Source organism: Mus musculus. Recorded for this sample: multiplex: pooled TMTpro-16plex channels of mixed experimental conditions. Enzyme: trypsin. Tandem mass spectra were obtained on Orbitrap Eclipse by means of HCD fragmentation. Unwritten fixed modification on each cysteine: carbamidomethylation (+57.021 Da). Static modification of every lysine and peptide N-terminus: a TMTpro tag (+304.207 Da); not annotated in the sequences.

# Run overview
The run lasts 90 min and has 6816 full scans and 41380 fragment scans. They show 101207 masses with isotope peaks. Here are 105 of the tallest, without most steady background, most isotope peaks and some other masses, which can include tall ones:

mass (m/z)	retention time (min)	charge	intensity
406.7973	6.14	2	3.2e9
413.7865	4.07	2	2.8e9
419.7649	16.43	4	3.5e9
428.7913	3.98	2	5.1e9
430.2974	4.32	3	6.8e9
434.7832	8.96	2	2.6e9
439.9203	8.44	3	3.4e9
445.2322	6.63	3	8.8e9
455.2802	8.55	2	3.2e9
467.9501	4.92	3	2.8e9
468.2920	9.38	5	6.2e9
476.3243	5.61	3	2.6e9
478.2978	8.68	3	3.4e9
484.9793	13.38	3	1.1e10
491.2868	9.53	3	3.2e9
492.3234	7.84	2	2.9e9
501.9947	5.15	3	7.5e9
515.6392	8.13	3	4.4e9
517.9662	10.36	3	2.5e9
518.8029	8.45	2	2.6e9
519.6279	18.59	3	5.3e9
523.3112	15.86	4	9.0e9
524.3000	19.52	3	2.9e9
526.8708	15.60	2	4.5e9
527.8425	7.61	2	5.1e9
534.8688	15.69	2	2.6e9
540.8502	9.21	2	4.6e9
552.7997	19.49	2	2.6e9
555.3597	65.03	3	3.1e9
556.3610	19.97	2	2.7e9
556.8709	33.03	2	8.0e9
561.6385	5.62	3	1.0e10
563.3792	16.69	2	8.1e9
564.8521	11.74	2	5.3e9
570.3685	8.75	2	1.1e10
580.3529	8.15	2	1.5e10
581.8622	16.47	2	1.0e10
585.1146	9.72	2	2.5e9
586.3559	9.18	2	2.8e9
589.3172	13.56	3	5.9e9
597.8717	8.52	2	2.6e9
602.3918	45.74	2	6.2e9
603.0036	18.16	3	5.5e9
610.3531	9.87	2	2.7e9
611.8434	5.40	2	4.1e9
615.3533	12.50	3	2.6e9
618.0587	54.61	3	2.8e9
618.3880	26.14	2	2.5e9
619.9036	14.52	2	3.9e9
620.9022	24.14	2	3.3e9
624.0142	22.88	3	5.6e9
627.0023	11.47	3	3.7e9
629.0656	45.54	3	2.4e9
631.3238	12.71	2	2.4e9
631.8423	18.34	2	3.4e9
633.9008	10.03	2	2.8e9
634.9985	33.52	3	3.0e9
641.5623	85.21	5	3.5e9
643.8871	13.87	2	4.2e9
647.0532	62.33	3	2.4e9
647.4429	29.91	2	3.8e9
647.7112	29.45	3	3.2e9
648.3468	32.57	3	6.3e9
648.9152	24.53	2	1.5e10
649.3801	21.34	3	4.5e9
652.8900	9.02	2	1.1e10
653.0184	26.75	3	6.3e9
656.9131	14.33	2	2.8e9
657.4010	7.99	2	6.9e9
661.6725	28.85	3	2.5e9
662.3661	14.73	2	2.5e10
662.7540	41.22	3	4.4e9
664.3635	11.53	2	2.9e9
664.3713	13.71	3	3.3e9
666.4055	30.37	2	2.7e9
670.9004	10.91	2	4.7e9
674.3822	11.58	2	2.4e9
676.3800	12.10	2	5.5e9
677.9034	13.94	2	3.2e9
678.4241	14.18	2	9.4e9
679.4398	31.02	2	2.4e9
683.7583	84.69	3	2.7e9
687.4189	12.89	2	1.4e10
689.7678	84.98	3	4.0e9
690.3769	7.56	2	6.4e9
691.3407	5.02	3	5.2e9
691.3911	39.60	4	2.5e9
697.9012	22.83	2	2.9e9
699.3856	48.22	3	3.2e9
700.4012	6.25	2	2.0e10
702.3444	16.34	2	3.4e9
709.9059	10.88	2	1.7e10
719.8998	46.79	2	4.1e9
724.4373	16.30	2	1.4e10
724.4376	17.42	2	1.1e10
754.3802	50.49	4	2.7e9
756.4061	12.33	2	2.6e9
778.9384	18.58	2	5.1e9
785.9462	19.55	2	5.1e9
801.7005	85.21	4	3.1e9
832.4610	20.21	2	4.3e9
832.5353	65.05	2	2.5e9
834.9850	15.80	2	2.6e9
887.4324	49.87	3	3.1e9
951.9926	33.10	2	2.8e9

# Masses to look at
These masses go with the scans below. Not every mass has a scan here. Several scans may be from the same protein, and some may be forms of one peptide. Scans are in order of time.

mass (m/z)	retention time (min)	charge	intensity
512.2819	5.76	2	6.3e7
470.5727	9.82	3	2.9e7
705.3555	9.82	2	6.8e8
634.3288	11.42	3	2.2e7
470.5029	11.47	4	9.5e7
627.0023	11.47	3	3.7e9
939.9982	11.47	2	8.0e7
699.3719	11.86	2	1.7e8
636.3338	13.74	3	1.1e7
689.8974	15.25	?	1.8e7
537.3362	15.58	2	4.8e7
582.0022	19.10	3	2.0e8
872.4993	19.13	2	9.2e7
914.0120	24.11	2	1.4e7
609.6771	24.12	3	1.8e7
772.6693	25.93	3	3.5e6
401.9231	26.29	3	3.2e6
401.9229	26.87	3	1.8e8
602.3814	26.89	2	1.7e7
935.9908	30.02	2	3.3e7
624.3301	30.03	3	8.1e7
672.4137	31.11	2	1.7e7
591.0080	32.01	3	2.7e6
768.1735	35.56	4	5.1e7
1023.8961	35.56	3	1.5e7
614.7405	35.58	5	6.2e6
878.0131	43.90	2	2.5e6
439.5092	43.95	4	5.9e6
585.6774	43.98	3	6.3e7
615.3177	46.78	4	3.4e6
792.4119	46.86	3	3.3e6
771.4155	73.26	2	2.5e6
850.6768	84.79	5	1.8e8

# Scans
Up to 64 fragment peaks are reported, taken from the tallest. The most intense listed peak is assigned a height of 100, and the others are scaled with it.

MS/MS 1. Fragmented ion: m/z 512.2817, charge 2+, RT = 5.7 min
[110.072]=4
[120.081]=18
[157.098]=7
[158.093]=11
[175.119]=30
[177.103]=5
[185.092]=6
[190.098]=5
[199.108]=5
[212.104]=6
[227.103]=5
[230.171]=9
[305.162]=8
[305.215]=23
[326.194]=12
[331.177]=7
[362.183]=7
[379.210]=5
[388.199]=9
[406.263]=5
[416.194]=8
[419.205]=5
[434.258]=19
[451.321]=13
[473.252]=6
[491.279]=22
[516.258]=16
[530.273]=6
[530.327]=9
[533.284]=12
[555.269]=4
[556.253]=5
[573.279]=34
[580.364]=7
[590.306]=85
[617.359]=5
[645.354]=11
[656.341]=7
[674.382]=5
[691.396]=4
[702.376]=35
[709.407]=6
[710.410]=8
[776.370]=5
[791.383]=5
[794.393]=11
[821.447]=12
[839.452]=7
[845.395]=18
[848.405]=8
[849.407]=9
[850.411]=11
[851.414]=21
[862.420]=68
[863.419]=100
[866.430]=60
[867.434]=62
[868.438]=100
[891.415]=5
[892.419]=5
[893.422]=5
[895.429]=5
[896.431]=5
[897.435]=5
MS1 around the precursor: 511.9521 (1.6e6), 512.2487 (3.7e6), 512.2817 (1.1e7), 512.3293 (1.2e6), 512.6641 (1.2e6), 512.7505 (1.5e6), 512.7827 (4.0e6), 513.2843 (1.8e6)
Potential peptides:
1. EGPGGFR (confidence 95%)
Protein: Translin-associated protein X (Tsnax, Q9QZE7) (or a close relative)
What each peak is: 590.306 (y6), 702.376 (b5), 573.279 (y6-NH3), 175.119 (y1), 305.215 (whole tag), 491.279 (b2), 434.258 (b1), 120.081 (imm(F)), 516.258 (y5-NH3), 533.284 (y5), 645.354 (b4), 158.093 (y1-NH3), 305.162 (y2-NH3), 362.183 (y3-NH3), 212.104 (internal-GPG), 379.210 (y3), 617.359 (a4), 406.263 (a1), 674.382 (a5), 419.205 (y4-NH3)

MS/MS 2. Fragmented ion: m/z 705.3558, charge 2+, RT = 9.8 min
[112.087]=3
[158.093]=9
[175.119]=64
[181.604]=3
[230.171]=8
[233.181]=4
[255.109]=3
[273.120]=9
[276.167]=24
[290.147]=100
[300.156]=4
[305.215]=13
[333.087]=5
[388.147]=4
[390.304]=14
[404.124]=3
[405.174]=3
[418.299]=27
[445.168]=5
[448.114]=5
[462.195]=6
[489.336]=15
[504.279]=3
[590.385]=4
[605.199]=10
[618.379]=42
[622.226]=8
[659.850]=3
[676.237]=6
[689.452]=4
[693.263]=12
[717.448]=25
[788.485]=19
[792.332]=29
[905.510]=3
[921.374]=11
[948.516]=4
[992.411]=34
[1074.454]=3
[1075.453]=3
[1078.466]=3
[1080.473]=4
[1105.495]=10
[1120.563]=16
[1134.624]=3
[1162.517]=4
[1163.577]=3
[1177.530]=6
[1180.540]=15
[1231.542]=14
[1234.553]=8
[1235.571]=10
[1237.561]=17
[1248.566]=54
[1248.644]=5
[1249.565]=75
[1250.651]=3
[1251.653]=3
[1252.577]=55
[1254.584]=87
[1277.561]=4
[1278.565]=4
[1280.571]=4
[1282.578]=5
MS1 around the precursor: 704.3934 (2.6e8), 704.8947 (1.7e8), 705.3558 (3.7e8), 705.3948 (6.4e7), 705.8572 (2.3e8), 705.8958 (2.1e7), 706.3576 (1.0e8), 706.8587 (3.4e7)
Potential peptides:
1. LAEVACGDDR (confidence 99%)
Protein: 14-3-3 protein theta (Ywhaq, P68254)
What each peak is: 290.147 (y2), 175.119 (y1), 618.379 (b3), 992.411 (y9), 792.332 (y7), 418.299 (b1), 717.448 (b4), 788.485 (b5), 1120.563 (b8), 489.336 (b2), 390.304 (a1), 305.215 (whole tag), 693.263 (y6), 921.374 (y8), 605.199 (y5-NH3), 273.120 (y2-NH3), 158.093 (y1-NH3), 622.226 (y5), 462.195 (y4), 676.237 (y6-NH3), 448.114 (internal-CGDD), 445.168 (y4-NH3), 333.087 (internal-CGD), 590.385 (a3), 388.147 (y3-NH3), 300.156 (internal-AEV), 689.452 (a4), 948.516 (b6), 405.174 (y3), 112.087 (imm(R-NH3)), 404.124 (internal-ACGD)

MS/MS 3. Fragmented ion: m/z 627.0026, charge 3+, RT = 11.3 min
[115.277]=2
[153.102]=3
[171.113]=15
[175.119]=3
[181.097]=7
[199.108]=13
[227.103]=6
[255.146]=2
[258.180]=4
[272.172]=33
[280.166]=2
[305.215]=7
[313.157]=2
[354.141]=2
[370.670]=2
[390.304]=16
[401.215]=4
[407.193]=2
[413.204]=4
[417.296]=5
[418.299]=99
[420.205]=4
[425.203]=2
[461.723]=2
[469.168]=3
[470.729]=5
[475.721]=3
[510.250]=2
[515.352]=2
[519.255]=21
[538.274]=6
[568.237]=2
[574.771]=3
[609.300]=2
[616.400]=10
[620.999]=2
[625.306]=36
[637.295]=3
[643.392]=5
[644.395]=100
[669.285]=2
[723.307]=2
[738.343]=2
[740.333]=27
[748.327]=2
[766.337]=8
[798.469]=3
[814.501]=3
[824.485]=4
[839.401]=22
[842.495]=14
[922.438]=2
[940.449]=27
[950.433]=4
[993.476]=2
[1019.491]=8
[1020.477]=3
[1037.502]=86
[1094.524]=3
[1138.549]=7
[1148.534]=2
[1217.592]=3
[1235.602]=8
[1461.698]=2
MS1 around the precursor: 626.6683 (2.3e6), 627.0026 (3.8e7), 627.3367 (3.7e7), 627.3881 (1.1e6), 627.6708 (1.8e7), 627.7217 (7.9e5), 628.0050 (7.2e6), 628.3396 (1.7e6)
Potential peptides:
1. IPEPTPTVDSHEPR (confidence 99%)
Protein: Jupiter microtubule associated homolog 2 (Jpt2, Q6PGH2)
What each peak is: 644.395 (b3), 418.299 (b1), 1037.502 (y9), 625.306 (y5), 272.172 (y2), 740.333 (y6), 940.449 (y8), 839.401 (y7), 519.255 (y9++), 390.304 (a1), 171.113 (internal-PT-CO), 842.495 (b5), 199.108 (internal-PT), 616.400 (a3), 1235.602 (y11), 1019.491 (y9-H2O), 305.215 (whole tag), 181.097 (internal-PT-H2O), 1138.549 (y10), 538.274 (y4), 227.103 (internal-PE), 470.729 (y8++), 824.485 (b5-H2O), 420.205 (y7++), 401.215 (y3), 413.204 (internal-PTVD), 175.119 (y1), 1020.477 (y9-NH3), 469.168 (internal-DSHE), 814.501 (a5), 637.295 (internal-PTVDSH), 1217.592 (y11-H2O), 354.141 (internal-SHE), 510.250 (y9-H2O++), 609.300 (y11-H2O++), 255.146 (y2-NH3), 515.352 (b2), 922.438 (y8-H2O), 313.157 (y5++), 370.670 (y6++), 723.307 (y6-NH3), 1461.698 (y13), 620.999 (precursor-H2O+++), 461.723 (y8-H2O++), 425.203 (internal-PEPT)

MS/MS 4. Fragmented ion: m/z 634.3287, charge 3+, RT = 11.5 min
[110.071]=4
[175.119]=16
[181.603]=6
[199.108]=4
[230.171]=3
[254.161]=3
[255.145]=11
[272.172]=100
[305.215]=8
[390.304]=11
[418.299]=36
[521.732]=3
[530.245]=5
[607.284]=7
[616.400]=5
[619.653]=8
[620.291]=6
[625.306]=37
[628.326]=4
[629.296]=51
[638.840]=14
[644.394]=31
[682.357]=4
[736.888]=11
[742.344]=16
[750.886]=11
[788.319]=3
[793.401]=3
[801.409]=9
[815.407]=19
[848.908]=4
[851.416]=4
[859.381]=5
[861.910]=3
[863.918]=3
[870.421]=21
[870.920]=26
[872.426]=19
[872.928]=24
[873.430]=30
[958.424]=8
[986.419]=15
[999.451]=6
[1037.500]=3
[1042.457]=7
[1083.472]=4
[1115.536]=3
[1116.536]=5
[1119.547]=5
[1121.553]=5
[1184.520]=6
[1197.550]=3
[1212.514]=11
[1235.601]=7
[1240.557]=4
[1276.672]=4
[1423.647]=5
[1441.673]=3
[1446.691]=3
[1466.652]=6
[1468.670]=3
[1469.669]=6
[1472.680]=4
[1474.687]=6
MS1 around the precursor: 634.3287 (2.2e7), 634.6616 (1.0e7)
Relative to scan 3, the neutral mass is about 21.98 Da heavier. The peaks in common include that scan's b1, b3, y1, y2 and y5. Moved by the same mass, divided by the ion's charge: that scan's y9++ to 530.245.
Potential peptides:
1. IPEPTPTVDSHEPR with a sodium ion in place of a proton (+21.982 Da); the site is not settled (confidence 90%)
Protein: Jupiter microtubule associated homolog 2 (Jpt2, Q6PGH2)
What each peak is: 272.172 (y2), 629.296 (y11++), 625.306 (y5), 418.299 (b1), 644.394 (b3), 815.407 (b12++), 175.119 (y1), 742.344 (y13++), 255.145 (y2-NH3), 390.304 (a1), 750.886 (b11++), 305.215 (whole tag), 1042.457 (y9-NH3), 1466.652 (y13-NH3), 620.291 (y11-H2O++), 530.245 (y9++), 616.400 (a3), 1276.672 (b9), 628.326 (precursor-H2O+++), 1240.557 (y11-NH3), 110.071 (imm(H)), 199.108 (internal-PT), 254.161 (y2-H2O), 521.732 (y9-NH3++)

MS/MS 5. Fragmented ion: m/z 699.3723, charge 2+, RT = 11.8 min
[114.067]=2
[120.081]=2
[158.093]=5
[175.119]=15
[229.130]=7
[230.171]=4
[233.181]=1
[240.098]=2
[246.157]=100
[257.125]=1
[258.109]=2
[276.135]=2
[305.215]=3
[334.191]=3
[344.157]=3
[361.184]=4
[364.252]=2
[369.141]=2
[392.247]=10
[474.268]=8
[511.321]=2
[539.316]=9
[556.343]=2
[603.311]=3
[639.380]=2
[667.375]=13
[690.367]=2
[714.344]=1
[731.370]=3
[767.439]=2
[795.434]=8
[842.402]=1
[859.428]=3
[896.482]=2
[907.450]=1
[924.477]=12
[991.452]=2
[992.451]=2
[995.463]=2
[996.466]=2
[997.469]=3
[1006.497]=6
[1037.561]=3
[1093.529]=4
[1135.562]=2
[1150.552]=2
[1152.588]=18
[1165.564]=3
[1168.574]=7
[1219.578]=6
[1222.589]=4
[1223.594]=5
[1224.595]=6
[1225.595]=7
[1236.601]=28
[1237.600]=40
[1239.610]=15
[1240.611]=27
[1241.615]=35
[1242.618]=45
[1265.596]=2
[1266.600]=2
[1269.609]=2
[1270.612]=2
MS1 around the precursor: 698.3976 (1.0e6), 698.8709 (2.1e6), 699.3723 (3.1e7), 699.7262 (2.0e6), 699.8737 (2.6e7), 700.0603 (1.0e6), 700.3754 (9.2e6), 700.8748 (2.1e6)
Potential peptides:
1. SFQQELDAR (confidence 99%)
Protein: Translin-associated protein X (Tsnax, Q9QZE7)
What each peak is: 246.157 (y2), 1152.588 (b7), 175.119 (y1), 667.375 (b3), 924.477 (b5), 392.247 (b1), 539.316 (b2), 474.268 (y4), 795.434 (b4), 229.130 (y2-NH3), 1006.497 (y8), 158.093 (y1-NH3), 361.184 (y3), 344.157 (y3-NH3), 731.370 (y6), 1037.561 (b6), 859.428 (y7), 305.215 (whole tag), 603.311 (y5), 639.380 (a3), 896.482 (a5), 258.109 (internal-QE), 511.321 (a2), 240.098 (internal-QE-H2O), 276.135 (internal-FQ), 690.367 (precursor-H2O++), 364.252 (a1), 767.439 (a4), 1135.562 (b7-NH3), 120.081 (imm(F)), 842.402 (y7-NH3), 907.450 (b5-NH3), 714.344 (y6-NH3), 257.125 (internal-QQ)

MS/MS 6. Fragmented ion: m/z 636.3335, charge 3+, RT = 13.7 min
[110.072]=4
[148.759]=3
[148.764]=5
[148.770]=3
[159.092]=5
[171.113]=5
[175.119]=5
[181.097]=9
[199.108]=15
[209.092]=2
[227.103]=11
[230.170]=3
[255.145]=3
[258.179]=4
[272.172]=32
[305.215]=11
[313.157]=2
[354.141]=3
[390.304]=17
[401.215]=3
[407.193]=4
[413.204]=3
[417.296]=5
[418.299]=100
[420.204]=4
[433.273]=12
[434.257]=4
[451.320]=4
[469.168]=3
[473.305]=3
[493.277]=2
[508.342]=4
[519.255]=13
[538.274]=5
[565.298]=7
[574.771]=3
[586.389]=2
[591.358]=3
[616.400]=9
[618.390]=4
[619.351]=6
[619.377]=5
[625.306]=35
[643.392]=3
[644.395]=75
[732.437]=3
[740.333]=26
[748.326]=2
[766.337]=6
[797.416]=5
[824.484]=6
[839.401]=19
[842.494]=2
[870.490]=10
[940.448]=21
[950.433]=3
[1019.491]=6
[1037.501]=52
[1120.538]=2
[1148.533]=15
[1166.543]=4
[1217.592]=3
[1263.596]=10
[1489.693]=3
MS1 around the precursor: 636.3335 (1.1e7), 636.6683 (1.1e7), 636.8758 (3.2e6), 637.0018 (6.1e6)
Compared with scan 3, this peptide measures about 27.99 Da heavier. The peaks in common include that scan's y5, y5++, y6, y7, y7++, y8, y9 and y9++. Shifted by that mass: scan 3's b5 to 870.490, y10 to 1166.543, y11 to 1263.596, y13 to 1489.693.
Potential peptides:
1. IPEPT(fo)PTVDSHEPR (confidence 90%)
Protein: Jupiter microtubule associated homolog 2 (Jpt2, Q6PGH2)
What each peak is: 418.299 (b1), 644.395 (b3), 1037.501 (y9), 625.306 (y5), 272.172 (y2), 740.333 (y6), 940.448 (y8), 839.401 (y7), 390.304 (a1), 1148.533 (y10-H2O), 199.108 (internal-PT), 519.255 (y9++), 227.103 (internal-PE), 305.215 (whole tag), 1263.596 (y11), 870.490 (b5), 181.097 (internal-PT-H2O), 616.400 (a3), 1019.491 (y9-H2O), 538.274 (y4), 171.113 (internal-PT-CO), 175.119 (y1), 110.072 (imm(H)), 420.204 (y7++), 1166.543 (y10), 469.168 (internal-DSHE), 354.141 (internal-SHE), 413.204 (internal-PTVD), 401.215 (y3), 255.145 (y2-NH3), 574.771 (y10-H2O++), 1489.693 (y13), 313.157 (y5++), 842.494 (a5), 209.092 (internal-PE-H2O)

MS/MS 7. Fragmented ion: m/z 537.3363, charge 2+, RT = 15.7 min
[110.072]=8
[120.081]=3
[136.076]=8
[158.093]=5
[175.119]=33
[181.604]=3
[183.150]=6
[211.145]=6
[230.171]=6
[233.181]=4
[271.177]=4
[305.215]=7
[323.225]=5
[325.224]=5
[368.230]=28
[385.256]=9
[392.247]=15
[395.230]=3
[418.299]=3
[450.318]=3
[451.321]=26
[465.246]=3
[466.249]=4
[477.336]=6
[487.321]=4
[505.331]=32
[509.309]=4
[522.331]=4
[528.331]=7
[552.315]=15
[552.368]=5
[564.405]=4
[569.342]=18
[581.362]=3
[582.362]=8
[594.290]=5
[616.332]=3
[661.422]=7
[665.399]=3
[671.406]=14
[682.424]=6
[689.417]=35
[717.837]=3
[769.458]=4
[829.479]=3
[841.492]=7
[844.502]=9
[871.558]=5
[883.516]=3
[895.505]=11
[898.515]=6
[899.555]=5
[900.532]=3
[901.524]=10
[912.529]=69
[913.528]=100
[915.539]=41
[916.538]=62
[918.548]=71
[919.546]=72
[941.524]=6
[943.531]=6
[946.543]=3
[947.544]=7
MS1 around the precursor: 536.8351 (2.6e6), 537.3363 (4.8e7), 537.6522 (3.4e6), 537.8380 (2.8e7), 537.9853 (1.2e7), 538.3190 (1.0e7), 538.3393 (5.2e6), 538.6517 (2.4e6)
Potential peptides:
1. SLPSPLR (confidence 85%)
2. SLPSPIR (confidence 5%)
Protein: Serine/threonine-protein phosphatase 4 regulatory subunit 3A (Ppp4r3a, Q6P2K6) (or a close relative)
What each peak is (first sequence): 689.417 (b4), 175.119 (y1), 505.331 (b2), 368.230 (y3-NH3), 569.342 (y5), 392.247 (b1), 552.315 (y5-NH3), 671.406 (b4-H2O), 385.256 (y3), 305.215 (whole tag), 661.422 (a4), 528.331 (precursor-H2O++), 682.424 (y6), 477.336 (a2), 871.558 (a6), 158.093 (y1-NH3), 899.555 (b6), 487.321 (b2-H2O), 271.177 (y2-NH3), 395.230 (internal-LPSP), 665.399 (y6-NH3)

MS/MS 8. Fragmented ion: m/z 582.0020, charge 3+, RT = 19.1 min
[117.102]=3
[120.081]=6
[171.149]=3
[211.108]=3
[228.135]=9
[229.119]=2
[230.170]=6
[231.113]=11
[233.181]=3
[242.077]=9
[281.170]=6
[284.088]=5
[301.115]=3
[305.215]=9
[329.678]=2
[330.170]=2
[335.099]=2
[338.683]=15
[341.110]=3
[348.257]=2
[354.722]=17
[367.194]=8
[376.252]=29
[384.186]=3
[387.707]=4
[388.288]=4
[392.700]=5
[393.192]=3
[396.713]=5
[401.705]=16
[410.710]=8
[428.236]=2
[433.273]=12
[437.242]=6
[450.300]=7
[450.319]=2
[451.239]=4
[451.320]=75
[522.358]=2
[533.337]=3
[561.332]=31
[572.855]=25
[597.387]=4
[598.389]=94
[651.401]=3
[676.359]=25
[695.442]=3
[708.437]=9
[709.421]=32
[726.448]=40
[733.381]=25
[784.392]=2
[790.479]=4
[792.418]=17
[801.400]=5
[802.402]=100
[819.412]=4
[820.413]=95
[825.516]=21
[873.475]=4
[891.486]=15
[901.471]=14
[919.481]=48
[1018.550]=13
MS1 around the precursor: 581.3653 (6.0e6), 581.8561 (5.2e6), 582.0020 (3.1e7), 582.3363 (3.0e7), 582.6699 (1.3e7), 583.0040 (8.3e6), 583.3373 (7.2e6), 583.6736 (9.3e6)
Potential peptides:
1. AGQDGSVVQFK (confidence 99%)
Protein: Small ubiquitin-related modifier 3 (Sumo3, Q9Z172) (or a close relative)
What each peak is: 802.402 (b6-H2O), 820.413 (b6), 598.389 (y2), 451.320 (y1), 919.481 (b7), 726.448 (y3), 709.421 (y3-NH3), 561.332 (b3), 376.252 (b1), 733.381 (b5), 676.359 (b4), 825.516 (y4), 792.418 (a6), 891.486 (a7), 901.471 (b7-H2O), 1018.550 (b8), 433.273 (b2), 228.135 (internal-VQ), 708.437 (y3-H2O), 305.215 (whole tag), 120.081 (imm(F)), 533.337 (a3), 301.115 (internal-GQD), 348.257 (a1)

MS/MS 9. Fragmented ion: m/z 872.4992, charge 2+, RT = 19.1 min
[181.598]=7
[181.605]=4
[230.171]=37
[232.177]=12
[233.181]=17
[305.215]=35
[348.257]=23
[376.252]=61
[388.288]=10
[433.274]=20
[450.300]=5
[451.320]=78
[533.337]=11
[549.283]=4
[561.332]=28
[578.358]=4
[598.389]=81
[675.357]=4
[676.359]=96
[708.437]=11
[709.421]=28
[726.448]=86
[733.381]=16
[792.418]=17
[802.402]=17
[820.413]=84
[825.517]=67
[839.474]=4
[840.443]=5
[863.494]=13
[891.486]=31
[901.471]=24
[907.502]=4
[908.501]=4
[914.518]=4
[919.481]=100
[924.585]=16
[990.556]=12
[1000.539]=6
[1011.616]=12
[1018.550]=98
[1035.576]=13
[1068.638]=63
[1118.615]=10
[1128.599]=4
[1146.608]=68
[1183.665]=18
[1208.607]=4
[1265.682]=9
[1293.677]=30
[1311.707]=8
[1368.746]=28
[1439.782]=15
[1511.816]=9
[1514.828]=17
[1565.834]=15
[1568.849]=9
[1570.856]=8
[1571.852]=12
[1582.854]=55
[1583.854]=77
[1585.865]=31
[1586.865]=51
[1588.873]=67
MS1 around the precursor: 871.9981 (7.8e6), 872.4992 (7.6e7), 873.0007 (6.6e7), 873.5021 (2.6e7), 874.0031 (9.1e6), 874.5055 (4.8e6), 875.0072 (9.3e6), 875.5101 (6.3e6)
The same neutral mass as scan 8, in a different charge state and at about the same time. Recurring here: scan 8's b5, b6, b7, b8, y1, y2, y3 and y4.
Potential peptides:
1. AGQDGSVVQFK (confidence 99%)
Protein: Small ubiquitin-related modifier 3 (Sumo3, Q9Z172) (or a close relative)
What each peak is: 919.481 (b7), 1018.550 (b8), 676.359 (b4), 726.448 (y3), 820.413 (b6), 598.389 (y2), 451.320 (y1), 1146.608 (b9), 825.517 (y4), 1068.638 (y7), 376.252 (b1), 305.215 (whole tag), 891.486 (a7), 1293.677 (b10), 709.421 (y3-NH3), 561.332 (b3), 1368.746 (y10), 901.471 (b7-H2O), 348.257 (a1), 433.274 (b2), 1183.665 (y8), 802.402 (b6-H2O), 792.418 (a6), 924.585 (y5), 733.381 (b5), 863.494 (precursor-H2O++), 1011.616 (y6), 990.556 (a8), 533.337 (a3), 708.437 (y3-H2O), 1118.615 (a9), 1265.682 (a10), 1000.539 (b8-H2O), 1128.599 (b9-H2O)

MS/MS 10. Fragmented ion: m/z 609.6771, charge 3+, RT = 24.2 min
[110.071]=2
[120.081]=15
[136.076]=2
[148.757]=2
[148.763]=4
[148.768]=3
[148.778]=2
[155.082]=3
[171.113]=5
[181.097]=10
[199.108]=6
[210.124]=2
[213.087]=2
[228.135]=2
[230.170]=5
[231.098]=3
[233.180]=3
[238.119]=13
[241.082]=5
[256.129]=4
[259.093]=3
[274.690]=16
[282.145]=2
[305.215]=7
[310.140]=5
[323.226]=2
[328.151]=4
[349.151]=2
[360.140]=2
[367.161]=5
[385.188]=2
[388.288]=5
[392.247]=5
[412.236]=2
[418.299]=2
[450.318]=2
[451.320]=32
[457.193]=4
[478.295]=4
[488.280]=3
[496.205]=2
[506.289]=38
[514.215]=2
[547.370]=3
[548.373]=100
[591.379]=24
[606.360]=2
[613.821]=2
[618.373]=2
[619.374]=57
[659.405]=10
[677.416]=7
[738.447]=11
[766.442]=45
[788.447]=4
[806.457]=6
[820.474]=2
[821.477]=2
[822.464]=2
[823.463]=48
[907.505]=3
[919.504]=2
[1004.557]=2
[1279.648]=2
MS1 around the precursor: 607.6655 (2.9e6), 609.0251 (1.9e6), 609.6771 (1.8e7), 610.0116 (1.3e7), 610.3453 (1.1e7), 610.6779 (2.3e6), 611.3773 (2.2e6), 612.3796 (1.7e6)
Potential peptides:
1. SNIFGPTEEPK (confidence 99%)
Protein: Jupiter microtubule associated homolog 2 (Jpt2, Q6PGH2)
What each peak is: 548.373 (y2), 619.374 (b3), 823.463 (b5), 766.442 (b4), 506.289 (b2), 451.320 (y1), 591.379 (a3), 274.690 (y2++), 120.081 (imm(F)), 238.119 (internal-GPT-H2O), 738.447 (a4), 181.097 (internal-PT-H2O), 659.405 (y3-H2O), 305.215 (whole tag), 677.416 (y3), 806.457 (y4), 199.108 (internal-PT), 310.140 (internal-PTE-H2O), 171.113 (internal-PT-CO), 392.247 (b1), 241.082 (internal-EE-H2O), 328.151 (internal-PTE), 457.193 (internal-PTEE), 788.447 (y4-H2O), 256.129 (internal-GPT), 478.295 (a2), 488.280 (b2-H2O), 907.505 (y5), 155.082 (internal-GP), 259.093 (internal-EE), 231.098 (internal-TE), 213.087 (internal-TE-H2O), 228.135 (internal-NI), 360.140 (internal-TEE), 1004.557 (y6), 1279.648 (b9)

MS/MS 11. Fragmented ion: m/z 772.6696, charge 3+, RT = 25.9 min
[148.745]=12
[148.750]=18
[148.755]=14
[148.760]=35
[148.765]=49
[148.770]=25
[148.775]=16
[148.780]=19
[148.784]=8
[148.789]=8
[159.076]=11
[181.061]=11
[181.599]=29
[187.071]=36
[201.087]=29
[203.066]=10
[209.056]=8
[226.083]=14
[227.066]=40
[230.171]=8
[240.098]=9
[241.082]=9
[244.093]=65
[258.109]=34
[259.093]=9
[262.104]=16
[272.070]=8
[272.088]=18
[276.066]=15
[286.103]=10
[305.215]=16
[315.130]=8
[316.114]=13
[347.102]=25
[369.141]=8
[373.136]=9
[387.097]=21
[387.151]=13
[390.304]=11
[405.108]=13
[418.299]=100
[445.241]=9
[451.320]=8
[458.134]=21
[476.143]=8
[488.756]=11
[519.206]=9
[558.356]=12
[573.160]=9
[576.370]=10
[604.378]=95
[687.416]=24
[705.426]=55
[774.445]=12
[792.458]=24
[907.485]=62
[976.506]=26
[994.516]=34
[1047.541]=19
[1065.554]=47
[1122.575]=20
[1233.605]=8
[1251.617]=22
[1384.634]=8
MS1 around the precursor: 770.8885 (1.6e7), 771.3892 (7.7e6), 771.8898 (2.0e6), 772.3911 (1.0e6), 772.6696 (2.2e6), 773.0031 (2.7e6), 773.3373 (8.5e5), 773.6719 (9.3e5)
Potential peptides:
1. LWTSDSAGEECDAAEGAEN (confidence 99%)
Protein: 14-3-3 protein theta (Ywhaq, P68254)
What each peak is: 418.299 (b1), 604.378 (b2), 244.093 (y2-H2O), 907.485 (b5), 705.426 (b3), 1065.554 (b7), 187.071 (internal-GE), 994.516 (b6), 258.109 (internal-AGE), 201.087 (internal-AE), 976.506 (b6-H2O), 347.102 (internal-CDA), 687.416 (b3-H2O), 792.458 (b4), 1251.617 (b9), 387.097 (internal-ECD-H2O), 1122.575 (b8), 1047.541 (b7-H2O), 305.215 (whole tag), 262.104 (y2), 276.066 (internal-CD), 316.114 (y3-NH3), 405.108 (internal-ECD), 387.151 (internal-AGEE), 774.445 (b4-H2O), 390.304 (a1), 159.076 (internal-SA), 203.066 (internal-SD), 240.098 (internal-AGE-H2O), 241.082 (internal-EE-H2O), 373.136 (y4-NH3), 519.206 (y5), 259.093 (internal-EE), 1233.605 (b9-H2O), 315.130 (y3-H2O), 476.143 (internal-GEEC)

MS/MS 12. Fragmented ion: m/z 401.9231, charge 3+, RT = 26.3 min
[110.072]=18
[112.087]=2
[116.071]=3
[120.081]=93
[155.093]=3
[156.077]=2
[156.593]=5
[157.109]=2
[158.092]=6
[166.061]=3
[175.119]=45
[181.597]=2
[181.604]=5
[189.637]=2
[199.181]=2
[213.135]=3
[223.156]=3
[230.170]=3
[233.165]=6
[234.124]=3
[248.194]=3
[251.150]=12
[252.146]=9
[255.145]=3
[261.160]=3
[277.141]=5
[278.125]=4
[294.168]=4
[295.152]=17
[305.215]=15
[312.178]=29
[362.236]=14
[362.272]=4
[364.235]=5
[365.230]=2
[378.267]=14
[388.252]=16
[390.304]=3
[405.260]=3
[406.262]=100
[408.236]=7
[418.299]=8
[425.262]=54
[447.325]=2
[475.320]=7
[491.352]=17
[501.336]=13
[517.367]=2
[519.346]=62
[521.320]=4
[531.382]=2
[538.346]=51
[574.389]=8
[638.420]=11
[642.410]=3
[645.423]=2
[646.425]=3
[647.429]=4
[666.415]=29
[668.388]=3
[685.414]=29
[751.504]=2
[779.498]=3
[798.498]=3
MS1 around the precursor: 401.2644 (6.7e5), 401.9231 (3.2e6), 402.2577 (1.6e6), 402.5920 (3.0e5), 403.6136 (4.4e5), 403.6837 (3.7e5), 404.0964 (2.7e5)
Potential peptides:
1. TIFLLHR (confidence 99%)
Protein: Translin-associated protein X (Tsnax, Q9QZE7)
What each peak is: 406.262 (b1), 120.081 (imm(F)), 519.346 (b2), 425.262 (y3), 538.346 (y4), 175.119 (y1), 666.415 (b3), 685.414 (y5), 312.178 (y2), 110.072 (imm(H)), 295.152 (y2-NH3), 491.352 (a2), 305.215 (whole tag), 378.267 (a1), 501.336 (b2-H2O), 251.150 (internal-LH), 638.420 (a3), 408.236 (y3-NH3), 158.092 (y1-NH3), 364.235 (internal-LLH), 156.593 (y2++), 521.320 (y4-NH3), 294.168 (y2-H2O), 779.498 (b4), 213.135 (y3++), 223.156 (internal-LH-CO), 668.388 (y5-NH3), 261.160 (y4-NH3++), 798.498 (y6), 157.109 (y1-H2O), 751.504 (a4), 112.087 (imm(R-NH3))

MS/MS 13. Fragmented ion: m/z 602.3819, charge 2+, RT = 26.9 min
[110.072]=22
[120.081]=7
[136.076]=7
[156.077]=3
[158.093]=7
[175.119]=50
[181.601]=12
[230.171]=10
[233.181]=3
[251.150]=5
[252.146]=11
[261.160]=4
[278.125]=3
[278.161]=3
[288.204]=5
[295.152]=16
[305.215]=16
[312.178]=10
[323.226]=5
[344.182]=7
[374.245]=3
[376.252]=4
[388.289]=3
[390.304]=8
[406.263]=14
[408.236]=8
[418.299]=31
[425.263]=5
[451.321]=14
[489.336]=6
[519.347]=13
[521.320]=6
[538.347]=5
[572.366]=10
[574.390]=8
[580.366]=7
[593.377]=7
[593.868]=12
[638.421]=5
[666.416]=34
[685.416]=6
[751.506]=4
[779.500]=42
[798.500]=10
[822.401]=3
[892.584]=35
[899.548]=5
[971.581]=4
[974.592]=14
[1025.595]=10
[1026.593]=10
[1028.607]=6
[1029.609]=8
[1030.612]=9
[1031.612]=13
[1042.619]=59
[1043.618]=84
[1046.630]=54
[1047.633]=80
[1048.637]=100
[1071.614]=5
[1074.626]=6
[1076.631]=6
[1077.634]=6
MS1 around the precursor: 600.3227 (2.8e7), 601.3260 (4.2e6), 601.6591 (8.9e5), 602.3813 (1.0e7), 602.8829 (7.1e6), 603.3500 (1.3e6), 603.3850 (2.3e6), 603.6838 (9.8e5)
The same neutral mass as scan 12, at another charge. Shared peaks include scan 12's b3, b4, y1, y2, y3, y4, y5 and y6.
Potential peptides:
1. TIFLLHR (confidence 99%)
Protein: Translin-associated protein X (Tsnax, Q9QZE7)
What each peak is: 175.119 (y1), 779.500 (b4), 892.584 (b5), 666.416 (b3), 110.072 (imm(H)), 295.152 (y2-NH3), 305.215 (whole tag), 406.263 (b1), 519.347 (b2), 593.868 (precursor-NH3++), 798.500 (y6), 312.178 (y2), 408.236 (y3-NH3), 158.093 (y1-NH3), 593.377 (precursor-H2O++), 120.081 (imm(F)), 685.416 (y5), 521.320 (y4-NH3), 425.263 (y3), 538.347 (y4), 638.421 (a3), 261.160 (y4-NH3++), 751.506 (a4), 374.245 (internal-IFL)

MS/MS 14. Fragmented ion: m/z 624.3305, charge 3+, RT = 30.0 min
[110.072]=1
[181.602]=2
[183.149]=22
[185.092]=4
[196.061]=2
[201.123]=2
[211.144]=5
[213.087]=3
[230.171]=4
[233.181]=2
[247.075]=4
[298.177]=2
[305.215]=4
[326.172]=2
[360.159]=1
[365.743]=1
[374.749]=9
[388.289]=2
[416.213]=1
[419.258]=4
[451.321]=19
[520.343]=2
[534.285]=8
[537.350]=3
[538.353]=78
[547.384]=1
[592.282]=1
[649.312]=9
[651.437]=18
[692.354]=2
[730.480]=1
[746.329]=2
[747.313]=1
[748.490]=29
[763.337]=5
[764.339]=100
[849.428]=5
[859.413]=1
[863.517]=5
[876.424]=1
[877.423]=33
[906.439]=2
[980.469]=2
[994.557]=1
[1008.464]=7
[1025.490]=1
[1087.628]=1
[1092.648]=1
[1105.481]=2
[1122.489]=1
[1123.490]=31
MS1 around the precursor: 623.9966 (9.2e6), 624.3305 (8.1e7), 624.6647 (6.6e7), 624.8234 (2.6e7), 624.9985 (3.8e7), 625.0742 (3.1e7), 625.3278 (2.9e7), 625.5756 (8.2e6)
Potential peptides:
1. NDDDIMDPISK (confidence 99%)
Protein: Serine/threonine-protein phosphatase 4 regulatory subunit 3A (Ppp4r3a, Q6P2K6)
What each peak is: 764.339 (b4), 538.353 (y2), 877.423 (b5), 1123.490 (b7), 748.490 (y4), 183.149 (internal-PI-CO), 451.321 (y1), 651.437 (y3), 649.312 (b3), 374.749 (y4++), 534.285 (b2), 1008.464 (b6), 863.517 (y5), 211.144 (internal-PI), 849.428 (a5), 419.258 (b1), 305.215 (whole tag), 185.092 (internal-DP-CO), 247.075 (internal-MD), 213.087 (internal-DP), 298.177 (internal-PIS), 746.329 (b4-H2O), 520.343 (y2-H2O), 201.123 (internal-IS), 326.172 (internal-DPI), 980.469 (a6), 1105.481 (b7-H2O), 365.743 (y4-H2O++), 747.313 (b4-NH3), 859.413 (b5-H2O), 994.557 (y6), 730.480 (y4-H2O), 360.159 (internal-DIM)

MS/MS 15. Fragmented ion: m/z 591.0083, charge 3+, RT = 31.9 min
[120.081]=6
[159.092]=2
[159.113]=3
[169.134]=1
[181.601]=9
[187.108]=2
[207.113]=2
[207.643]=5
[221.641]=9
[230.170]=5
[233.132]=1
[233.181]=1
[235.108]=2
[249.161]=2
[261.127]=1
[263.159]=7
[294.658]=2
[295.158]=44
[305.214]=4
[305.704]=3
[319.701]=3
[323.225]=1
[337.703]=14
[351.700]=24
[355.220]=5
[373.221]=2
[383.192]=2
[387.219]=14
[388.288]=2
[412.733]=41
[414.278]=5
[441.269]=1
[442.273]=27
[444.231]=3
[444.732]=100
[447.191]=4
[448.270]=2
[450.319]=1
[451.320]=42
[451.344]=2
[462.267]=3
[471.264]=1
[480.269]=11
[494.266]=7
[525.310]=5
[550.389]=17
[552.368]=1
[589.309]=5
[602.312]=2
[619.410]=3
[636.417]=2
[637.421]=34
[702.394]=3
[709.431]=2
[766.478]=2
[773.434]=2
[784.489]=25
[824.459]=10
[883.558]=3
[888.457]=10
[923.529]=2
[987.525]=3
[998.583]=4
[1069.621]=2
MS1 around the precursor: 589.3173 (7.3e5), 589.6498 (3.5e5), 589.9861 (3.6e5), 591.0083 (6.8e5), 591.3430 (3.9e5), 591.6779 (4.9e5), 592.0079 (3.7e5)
Potential peptides:
1. HM(ox)LADVFSVK (confidence 99%)
Protein: Translin-associated protein X (Tsnax, Q9QZE7)
What each peak is: 444.732 (b5++), 295.158 (b2++), 451.320 (y1), 637.421 (y3), 442.273 (b1), 784.489 (y4), 351.700 (b3++), 550.389 (y2), 387.219 (b4++), 888.457 (b5), 824.459 (b5-CH4SO), 221.641 (b1++), 494.266 (b6++), 120.081 (imm(F)), 589.309 (b2), 414.278 (a1), 525.310 (b2-CH4SO), 998.583 (y6), 305.214 (whole tag), 447.191 (internal-M(ox)LAD), 987.525 (b6), 702.394 (b3), 883.558 (y5), 159.113 (internal-SV-CO), 619.410 (y3-H2O), 923.529 (b6-CH4SO), 602.312 (b8-H2O++), 187.108 (internal-SV), 766.478 (y4-H2O), 709.431 (b4-CH4SO), 235.108 (internal-FS), 1069.621 (y7), 773.434 (b4), 207.113 (internal-FS-CO), 261.127 (internal-M(ox)L), 233.132 (internal-M(ox)L-CO)

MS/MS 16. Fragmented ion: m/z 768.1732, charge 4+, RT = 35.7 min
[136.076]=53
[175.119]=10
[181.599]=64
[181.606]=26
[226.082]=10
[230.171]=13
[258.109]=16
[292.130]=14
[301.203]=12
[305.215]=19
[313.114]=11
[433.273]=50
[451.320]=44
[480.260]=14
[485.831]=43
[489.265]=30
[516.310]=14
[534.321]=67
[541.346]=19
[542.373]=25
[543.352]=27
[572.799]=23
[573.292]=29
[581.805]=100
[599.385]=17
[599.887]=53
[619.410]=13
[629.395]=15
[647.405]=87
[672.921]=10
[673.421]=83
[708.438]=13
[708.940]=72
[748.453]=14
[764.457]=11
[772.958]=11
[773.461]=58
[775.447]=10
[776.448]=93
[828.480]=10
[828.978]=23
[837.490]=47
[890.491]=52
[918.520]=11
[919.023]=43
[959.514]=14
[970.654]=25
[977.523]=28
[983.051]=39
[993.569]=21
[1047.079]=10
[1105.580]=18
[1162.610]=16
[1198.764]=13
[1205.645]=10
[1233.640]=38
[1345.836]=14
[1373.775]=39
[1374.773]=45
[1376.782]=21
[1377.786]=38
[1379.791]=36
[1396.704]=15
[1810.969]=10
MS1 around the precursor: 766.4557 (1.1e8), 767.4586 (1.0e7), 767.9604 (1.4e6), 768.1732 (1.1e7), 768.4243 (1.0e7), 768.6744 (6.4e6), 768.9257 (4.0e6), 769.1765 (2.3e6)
Potential peptides:
1. QTIENSQGAYQEAFDISKK (confidence 99%)
Protein: 14-3-3 protein theta (Ywhaq, P68254)
What each peak is: 776.448 (b4), 647.405 (b3), 673.421 (y6++), 708.940 (y7++), 534.321 (b2), 773.461 (y8++), 136.076 (imm(Y)), 599.887 (y5++), 890.491 (b5), 433.273 (b1), 837.490 (y9++), 451.320 (y1), 485.831 (y3++), 919.023 (y10++), 983.051 (y12++), 1233.640 (b9), 977.523 (b6), 970.654 (y3), 542.373 (y4++), 828.978 (y9-NH3++), 305.215 (whole tag), 1105.580 (b7), 258.109 (internal-QE), 1162.610 (b8), 1396.704 (b10), 629.395 (b3-H2O), 959.514 (b6-H2O), 516.310 (b2-H2O), 292.130 (internal-YQ), 1345.836 (y6), 748.453 (a4), 619.410 (a3), 1198.764 (y5), 764.457 (y8-H2O++), 1205.645 (a9), 828.480 (y9-H2O++), 1047.079 (y13++)

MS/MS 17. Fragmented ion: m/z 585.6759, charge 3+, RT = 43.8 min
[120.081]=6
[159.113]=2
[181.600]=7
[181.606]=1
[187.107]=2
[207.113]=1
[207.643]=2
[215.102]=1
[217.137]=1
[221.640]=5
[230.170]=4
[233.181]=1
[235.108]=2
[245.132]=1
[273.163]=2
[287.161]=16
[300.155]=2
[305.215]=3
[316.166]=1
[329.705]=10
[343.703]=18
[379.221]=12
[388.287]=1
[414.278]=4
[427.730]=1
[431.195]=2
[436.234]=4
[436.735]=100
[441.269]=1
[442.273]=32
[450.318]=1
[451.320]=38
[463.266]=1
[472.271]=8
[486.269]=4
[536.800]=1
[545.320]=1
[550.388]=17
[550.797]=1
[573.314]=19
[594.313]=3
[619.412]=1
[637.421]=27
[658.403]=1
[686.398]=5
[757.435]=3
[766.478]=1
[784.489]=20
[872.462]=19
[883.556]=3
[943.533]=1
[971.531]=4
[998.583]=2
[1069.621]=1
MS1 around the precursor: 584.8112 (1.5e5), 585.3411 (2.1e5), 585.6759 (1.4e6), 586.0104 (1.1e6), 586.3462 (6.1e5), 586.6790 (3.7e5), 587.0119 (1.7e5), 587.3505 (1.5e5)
Relative to scan 15, this peptide measures about 16.00 Da lighter. Recurring here: scan 15's b1++, y1, y2, y3, y4, y5, y6 and y7. Shifted by that mass, divided by the ion's charge: scan 15's b2 to 573.314, b2++ to 287.161, b3 to 686.398, b3++ to 343.703, b4 to 757.435.
Potential peptides:
1. HMLADVFSVK (confidence 99%)
Protein: Translin-associated protein X (Tsnax, Q9QZE7)
What each peak is: 436.735 (b5++), 451.320 (y1), 442.273 (b1), 637.421 (y3), 784.489 (y4), 872.462 (b5), 573.314 (b2), 343.703 (b3++), 550.388 (y2), 287.161 (b2++), 379.221 (b4++), 120.081 (imm(F)), 686.398 (b3), 221.640 (b1++), 971.531 (b6), 486.269 (b6++), 414.278 (a1), 757.435 (b4), 594.313 (b8-H2O++), 305.215 (whole tag), 883.556 (y5), 300.155 (internal-LAD), 187.107 (internal-SV), 998.583 (y6), 235.108 (internal-FS), 159.113 (internal-SV-CO), 431.195 (internal-MLAD), 943.533 (a6), 545.320 (a2), 207.113 (internal-FS-CO), 217.137 (internal-ML-CO), 245.132 (internal-ML), 619.412 (y3-H2O), 316.166 (internal-MLA), 1069.621 (y7), 550.797 (b7-H2O++), 215.102 (internal-DV), 766.478 (y4-H2O), 427.730 (b5-H2O++), 658.403 (a3)

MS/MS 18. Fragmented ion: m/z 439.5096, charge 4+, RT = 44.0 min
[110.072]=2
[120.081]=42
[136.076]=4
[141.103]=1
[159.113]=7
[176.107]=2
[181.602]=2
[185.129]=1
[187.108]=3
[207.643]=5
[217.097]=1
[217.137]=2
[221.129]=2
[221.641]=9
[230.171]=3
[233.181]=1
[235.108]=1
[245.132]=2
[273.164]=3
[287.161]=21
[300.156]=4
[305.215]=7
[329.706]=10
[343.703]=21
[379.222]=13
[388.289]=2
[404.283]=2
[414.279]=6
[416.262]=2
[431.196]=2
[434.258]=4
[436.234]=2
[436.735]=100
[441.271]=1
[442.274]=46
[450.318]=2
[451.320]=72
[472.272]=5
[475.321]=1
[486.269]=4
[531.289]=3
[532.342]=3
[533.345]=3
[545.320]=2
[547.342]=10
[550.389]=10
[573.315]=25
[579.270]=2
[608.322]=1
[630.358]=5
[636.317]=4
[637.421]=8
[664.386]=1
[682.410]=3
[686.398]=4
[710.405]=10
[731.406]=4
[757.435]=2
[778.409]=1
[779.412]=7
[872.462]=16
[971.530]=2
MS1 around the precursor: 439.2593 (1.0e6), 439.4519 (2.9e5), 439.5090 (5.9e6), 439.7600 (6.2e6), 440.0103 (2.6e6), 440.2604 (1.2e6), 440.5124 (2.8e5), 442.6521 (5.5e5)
The same neutral mass as scan 17, at another charge and at about the same time. Recurring here: that scan's b4++, b5, b5++, b6, b6++, y1, y2 and y3.
Potential peptides:
1. HMLADVFSVK (confidence 99%)
Protein: Translin-associated protein X (Tsnax, Q9QZE7)
What each peak is: 436.735 (b5++), 451.320 (y1), 442.274 (b1), 120.081 (imm(F)), 573.315 (b2), 287.161 (b2++), 343.703 (b3++), 872.462 (b5), 379.222 (b4++), 550.389 (y2), 221.641 (b1++), 637.421 (y3), 159.113 (internal-SV-CO), 305.215 (whole tag), 414.279 (a1), 686.398 (b3), 300.156 (internal-LAD), 486.269 (b6++), 187.108 (internal-SV), 431.196 (internal-MLAD), 545.320 (a2), 217.137 (internal-ML-CO), 971.530 (b6), 757.435 (b4), 245.132 (internal-ML), 110.072 (imm(H)), 217.097 (internal-FS-H2O), 185.129 (internal-LA), 235.108 (internal-FS)

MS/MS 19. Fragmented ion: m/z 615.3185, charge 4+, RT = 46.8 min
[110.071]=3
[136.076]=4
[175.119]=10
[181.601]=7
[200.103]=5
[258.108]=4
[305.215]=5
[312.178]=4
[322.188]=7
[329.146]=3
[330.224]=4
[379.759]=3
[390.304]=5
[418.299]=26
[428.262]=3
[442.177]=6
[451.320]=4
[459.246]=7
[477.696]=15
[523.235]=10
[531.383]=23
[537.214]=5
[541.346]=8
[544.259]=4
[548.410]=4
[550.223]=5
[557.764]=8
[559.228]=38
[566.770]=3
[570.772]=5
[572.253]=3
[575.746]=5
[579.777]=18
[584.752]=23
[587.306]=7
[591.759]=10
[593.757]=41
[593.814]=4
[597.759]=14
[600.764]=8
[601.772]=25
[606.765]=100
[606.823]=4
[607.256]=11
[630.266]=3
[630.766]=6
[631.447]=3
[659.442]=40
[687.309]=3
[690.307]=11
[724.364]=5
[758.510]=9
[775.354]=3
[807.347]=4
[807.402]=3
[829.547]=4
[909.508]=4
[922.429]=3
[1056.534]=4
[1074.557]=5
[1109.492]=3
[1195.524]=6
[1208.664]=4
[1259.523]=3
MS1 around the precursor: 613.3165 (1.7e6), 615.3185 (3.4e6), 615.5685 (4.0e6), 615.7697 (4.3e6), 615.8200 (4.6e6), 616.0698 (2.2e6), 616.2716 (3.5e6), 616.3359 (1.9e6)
Potential peptides:
1. ILQVAQELSGEDM(ox)HQFHR (confidence 99%)
Protein: Translin-associated protein X (Tsnax, Q9QZE7)
What each peak is: 659.442 (b3), 418.299 (b1), 531.383 (b2), 175.119 (y1), 758.510 (b4), 459.246 (y3), 587.306 (y4), 1195.524 (y10-CH4SO), 724.364 (y5), 390.304 (a1), 305.215 (whole tag), 312.178 (y2), 829.547 (b5), 630.266 (y10++), 807.402 (y6-CH4SO), 922.429 (y7-CH4SO), 329.146 (internal-AQE), 110.071 (imm(H)), 1259.523 (y10), 631.447 (a3)

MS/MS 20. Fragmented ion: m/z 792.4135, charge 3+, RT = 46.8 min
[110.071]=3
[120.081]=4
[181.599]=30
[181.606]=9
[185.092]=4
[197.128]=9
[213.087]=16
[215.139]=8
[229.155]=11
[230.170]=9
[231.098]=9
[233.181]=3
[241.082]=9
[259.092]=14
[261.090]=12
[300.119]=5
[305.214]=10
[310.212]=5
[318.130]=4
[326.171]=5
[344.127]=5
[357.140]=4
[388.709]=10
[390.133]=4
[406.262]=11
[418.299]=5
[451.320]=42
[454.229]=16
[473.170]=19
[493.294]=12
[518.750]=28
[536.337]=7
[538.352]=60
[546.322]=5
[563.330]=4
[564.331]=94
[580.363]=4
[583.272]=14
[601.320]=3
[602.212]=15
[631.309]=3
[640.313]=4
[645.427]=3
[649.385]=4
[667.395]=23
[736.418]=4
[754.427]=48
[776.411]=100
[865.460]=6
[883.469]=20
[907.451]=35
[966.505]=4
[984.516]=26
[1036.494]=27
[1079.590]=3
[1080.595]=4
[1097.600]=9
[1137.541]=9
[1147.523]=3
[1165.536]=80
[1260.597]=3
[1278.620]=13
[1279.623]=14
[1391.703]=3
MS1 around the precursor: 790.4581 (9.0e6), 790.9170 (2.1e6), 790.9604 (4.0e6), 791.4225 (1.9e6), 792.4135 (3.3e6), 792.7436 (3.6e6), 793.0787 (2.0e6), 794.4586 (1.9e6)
Potential peptides:
1. TSAPDMEEILTESESK (confidence 99%)
Protein: Translin-associated protein X (Tsnax, Q9QZE7)
What each peak is: 776.411 (b5), 564.331 (b3), 1165.536 (b8), 538.352 (y2), 754.427 (y4), 451.320 (y1), 907.451 (b6), 1036.494 (b7), 984.516 (y6), 667.395 (y3), 883.469 (y5), 473.170 (internal-PDME), 213.087 (internal-PD), 602.212 (internal-PDMEE), 259.092 (internal-EE), 1279.623 (b9 isotope), 1278.620 (b9), 261.090 (internal-ME), 493.294 (b2), 406.262 (b1), 305.214 (whole tag), 241.082 (internal-EE-H2O), 231.098 (internal-TE), 197.128 (internal-LT-H2O), 1097.600 (y7), 1137.541 (a8), 215.139 (internal-LT), 536.337 (a3), 865.460 (y5-H2O), 300.119 (internal-TES-H2O), 344.127 (internal-PDM), 546.322 (b3-H2O), 390.133 (internal-MEE), 185.092 (internal-PD-CO), 736.418 (y4-H2O), 649.385 (y3-H2O), 1080.595 (y7-H2O isotope), 966.505 (y6-H2O), 318.130 (internal-TES), 1079.590 (y7-H2O), 1147.523 (b8-H2O), 1391.703 (b10)

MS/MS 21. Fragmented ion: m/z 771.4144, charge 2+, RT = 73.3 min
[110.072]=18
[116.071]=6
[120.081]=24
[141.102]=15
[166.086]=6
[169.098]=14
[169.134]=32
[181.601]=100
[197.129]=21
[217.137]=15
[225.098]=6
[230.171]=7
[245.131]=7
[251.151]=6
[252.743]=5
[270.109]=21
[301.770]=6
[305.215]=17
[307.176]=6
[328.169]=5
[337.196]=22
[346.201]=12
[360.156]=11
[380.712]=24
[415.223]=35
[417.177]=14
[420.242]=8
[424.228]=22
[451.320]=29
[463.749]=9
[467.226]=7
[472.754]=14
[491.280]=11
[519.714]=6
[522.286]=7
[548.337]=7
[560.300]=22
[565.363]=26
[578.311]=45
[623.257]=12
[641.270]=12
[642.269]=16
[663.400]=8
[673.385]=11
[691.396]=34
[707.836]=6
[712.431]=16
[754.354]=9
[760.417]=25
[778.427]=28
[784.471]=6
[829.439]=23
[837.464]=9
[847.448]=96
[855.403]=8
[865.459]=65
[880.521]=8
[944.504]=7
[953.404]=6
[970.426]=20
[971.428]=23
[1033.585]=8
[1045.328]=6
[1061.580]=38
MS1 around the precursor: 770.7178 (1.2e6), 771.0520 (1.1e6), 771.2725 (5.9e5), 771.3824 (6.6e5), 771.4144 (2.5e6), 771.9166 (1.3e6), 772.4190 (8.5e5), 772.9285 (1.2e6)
Potential peptides:
1. DASLSSPVMLAF (confidence 99%)
Protein: Translin-associated protein X (Tsnax, Q9QZE7)
What each peak is: 847.448 (b6-H2O), 865.459 (b6), 578.311 (b3), 1061.580 (b8), 691.396 (b4), 778.427 (b5), 760.417 (b5-H2O), 120.081 (imm(F)), 560.300 (b3-H2O), 305.215 (whole tag), 673.385 (b4-H2O), 491.280 (b2), 837.464 (a6), 663.400 (a4), 420.242 (b1), 1033.585 (a8), 944.504 (b7-H2O), 166.086 (y1), 328.169 (internal-PVM)

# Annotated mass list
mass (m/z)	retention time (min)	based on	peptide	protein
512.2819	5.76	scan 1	EGPGGFR	Tsnax (or a close relative)
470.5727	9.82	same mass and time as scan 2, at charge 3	LAEVACGDDR	Ywhaq
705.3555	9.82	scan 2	LAEVACGDDR	Ywhaq
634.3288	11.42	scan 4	IPEPTPTVDSHEPR with a sodium ion in place of a proton (+21.982 Da); the site is not settled	Jpt2
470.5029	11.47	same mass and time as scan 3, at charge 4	IPEPTPTVDSHEPR	Jpt2
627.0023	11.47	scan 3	IPEPTPTVDSHEPR	Jpt2
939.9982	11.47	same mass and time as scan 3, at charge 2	IPEPTPTVDSHEPR	Jpt2
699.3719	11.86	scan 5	SFQQELDAR	Tsnax
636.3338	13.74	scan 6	IPEPT(fo)PTVDSHEPR	Jpt2
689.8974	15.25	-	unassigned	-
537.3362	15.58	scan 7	SLPSPLR	Ppp4r3a (or a close relative)
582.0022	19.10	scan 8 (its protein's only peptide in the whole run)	AGQDGSVVQFK	Sumo3 (or a close relative) (rests on one peptide)
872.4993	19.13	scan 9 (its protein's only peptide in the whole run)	AGQDGSVVQFK	Sumo3 (or a close relative) (rests on one peptide)
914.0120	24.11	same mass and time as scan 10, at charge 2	SNIFGPTEEPK	Jpt2
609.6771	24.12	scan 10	SNIFGPTEEPK	Jpt2
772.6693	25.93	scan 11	LWTSDSAGEECDAAEGAEN	Ywhaq
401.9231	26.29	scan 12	TIFLLHR	Tsnax
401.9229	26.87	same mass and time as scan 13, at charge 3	TIFLLHR	Tsnax
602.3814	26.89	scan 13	TIFLLHR	Tsnax
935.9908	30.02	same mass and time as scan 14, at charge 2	NDDDIMDPISK	Ppp4r3a
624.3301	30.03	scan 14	NDDDIMDPISK	Ppp4r3a
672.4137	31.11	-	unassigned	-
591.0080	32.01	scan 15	HM(ox)LADVFSVK	Tsnax
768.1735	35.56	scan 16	QTIENSQGAYQEAFDISKK	Ywhaq
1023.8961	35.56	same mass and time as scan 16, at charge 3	QTIENSQGAYQEAFDISKK	Ywhaq
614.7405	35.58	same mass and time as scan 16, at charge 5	QTIENSQGAYQEAFDISKK	Ywhaq
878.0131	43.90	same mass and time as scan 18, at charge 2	HMLADVFSVK	Tsnax
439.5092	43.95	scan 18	HMLADVFSVK	Tsnax
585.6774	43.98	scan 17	HMLADVFSVK	Tsnax
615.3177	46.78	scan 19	ILQVAQELSGEDM(ox)HQFHR	Tsnax
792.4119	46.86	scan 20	TSAPDMEEILTESESK	Tsnax
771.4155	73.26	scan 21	DASLSSPVMLAF	Tsnax
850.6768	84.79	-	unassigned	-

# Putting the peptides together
- Scans 1, 5, 12, 13, 15, 17, 18, 19, 20 and 21: 7 peptides of Translin-associated protein X (Tsnax, Q9QZE7). These scans cover residues 5-11, 28-39, 41-49, 70-76, 78-93, 101-118 and 270-279 of its 290 residues. 1 of the peptides could also come from a close relative.
- Scans 2, 11 and 16: 3 peptides of 14-3-3 protein theta (Ywhaq, P68254). These scans cover residues 129-138, 140-158 and 227-245 of its 245 residues.
- Scans 3, 4, 6 and 10: 2 peptides of Jupiter microtubule associated homolog 2 (Jpt2, Q6PGH2). These scans cover residues 45-55 and 153-166 of its 190 residues.
- Scans 7 and 14: 2 peptides of Serine/threonine-protein phosphatase 4 regulatory subunit 3A (Ppp4r3a, Q6P2K6). These scans cover residues 150-156 and 692-702 of its 820 residues. 1 of the peptides could also come from a close relative.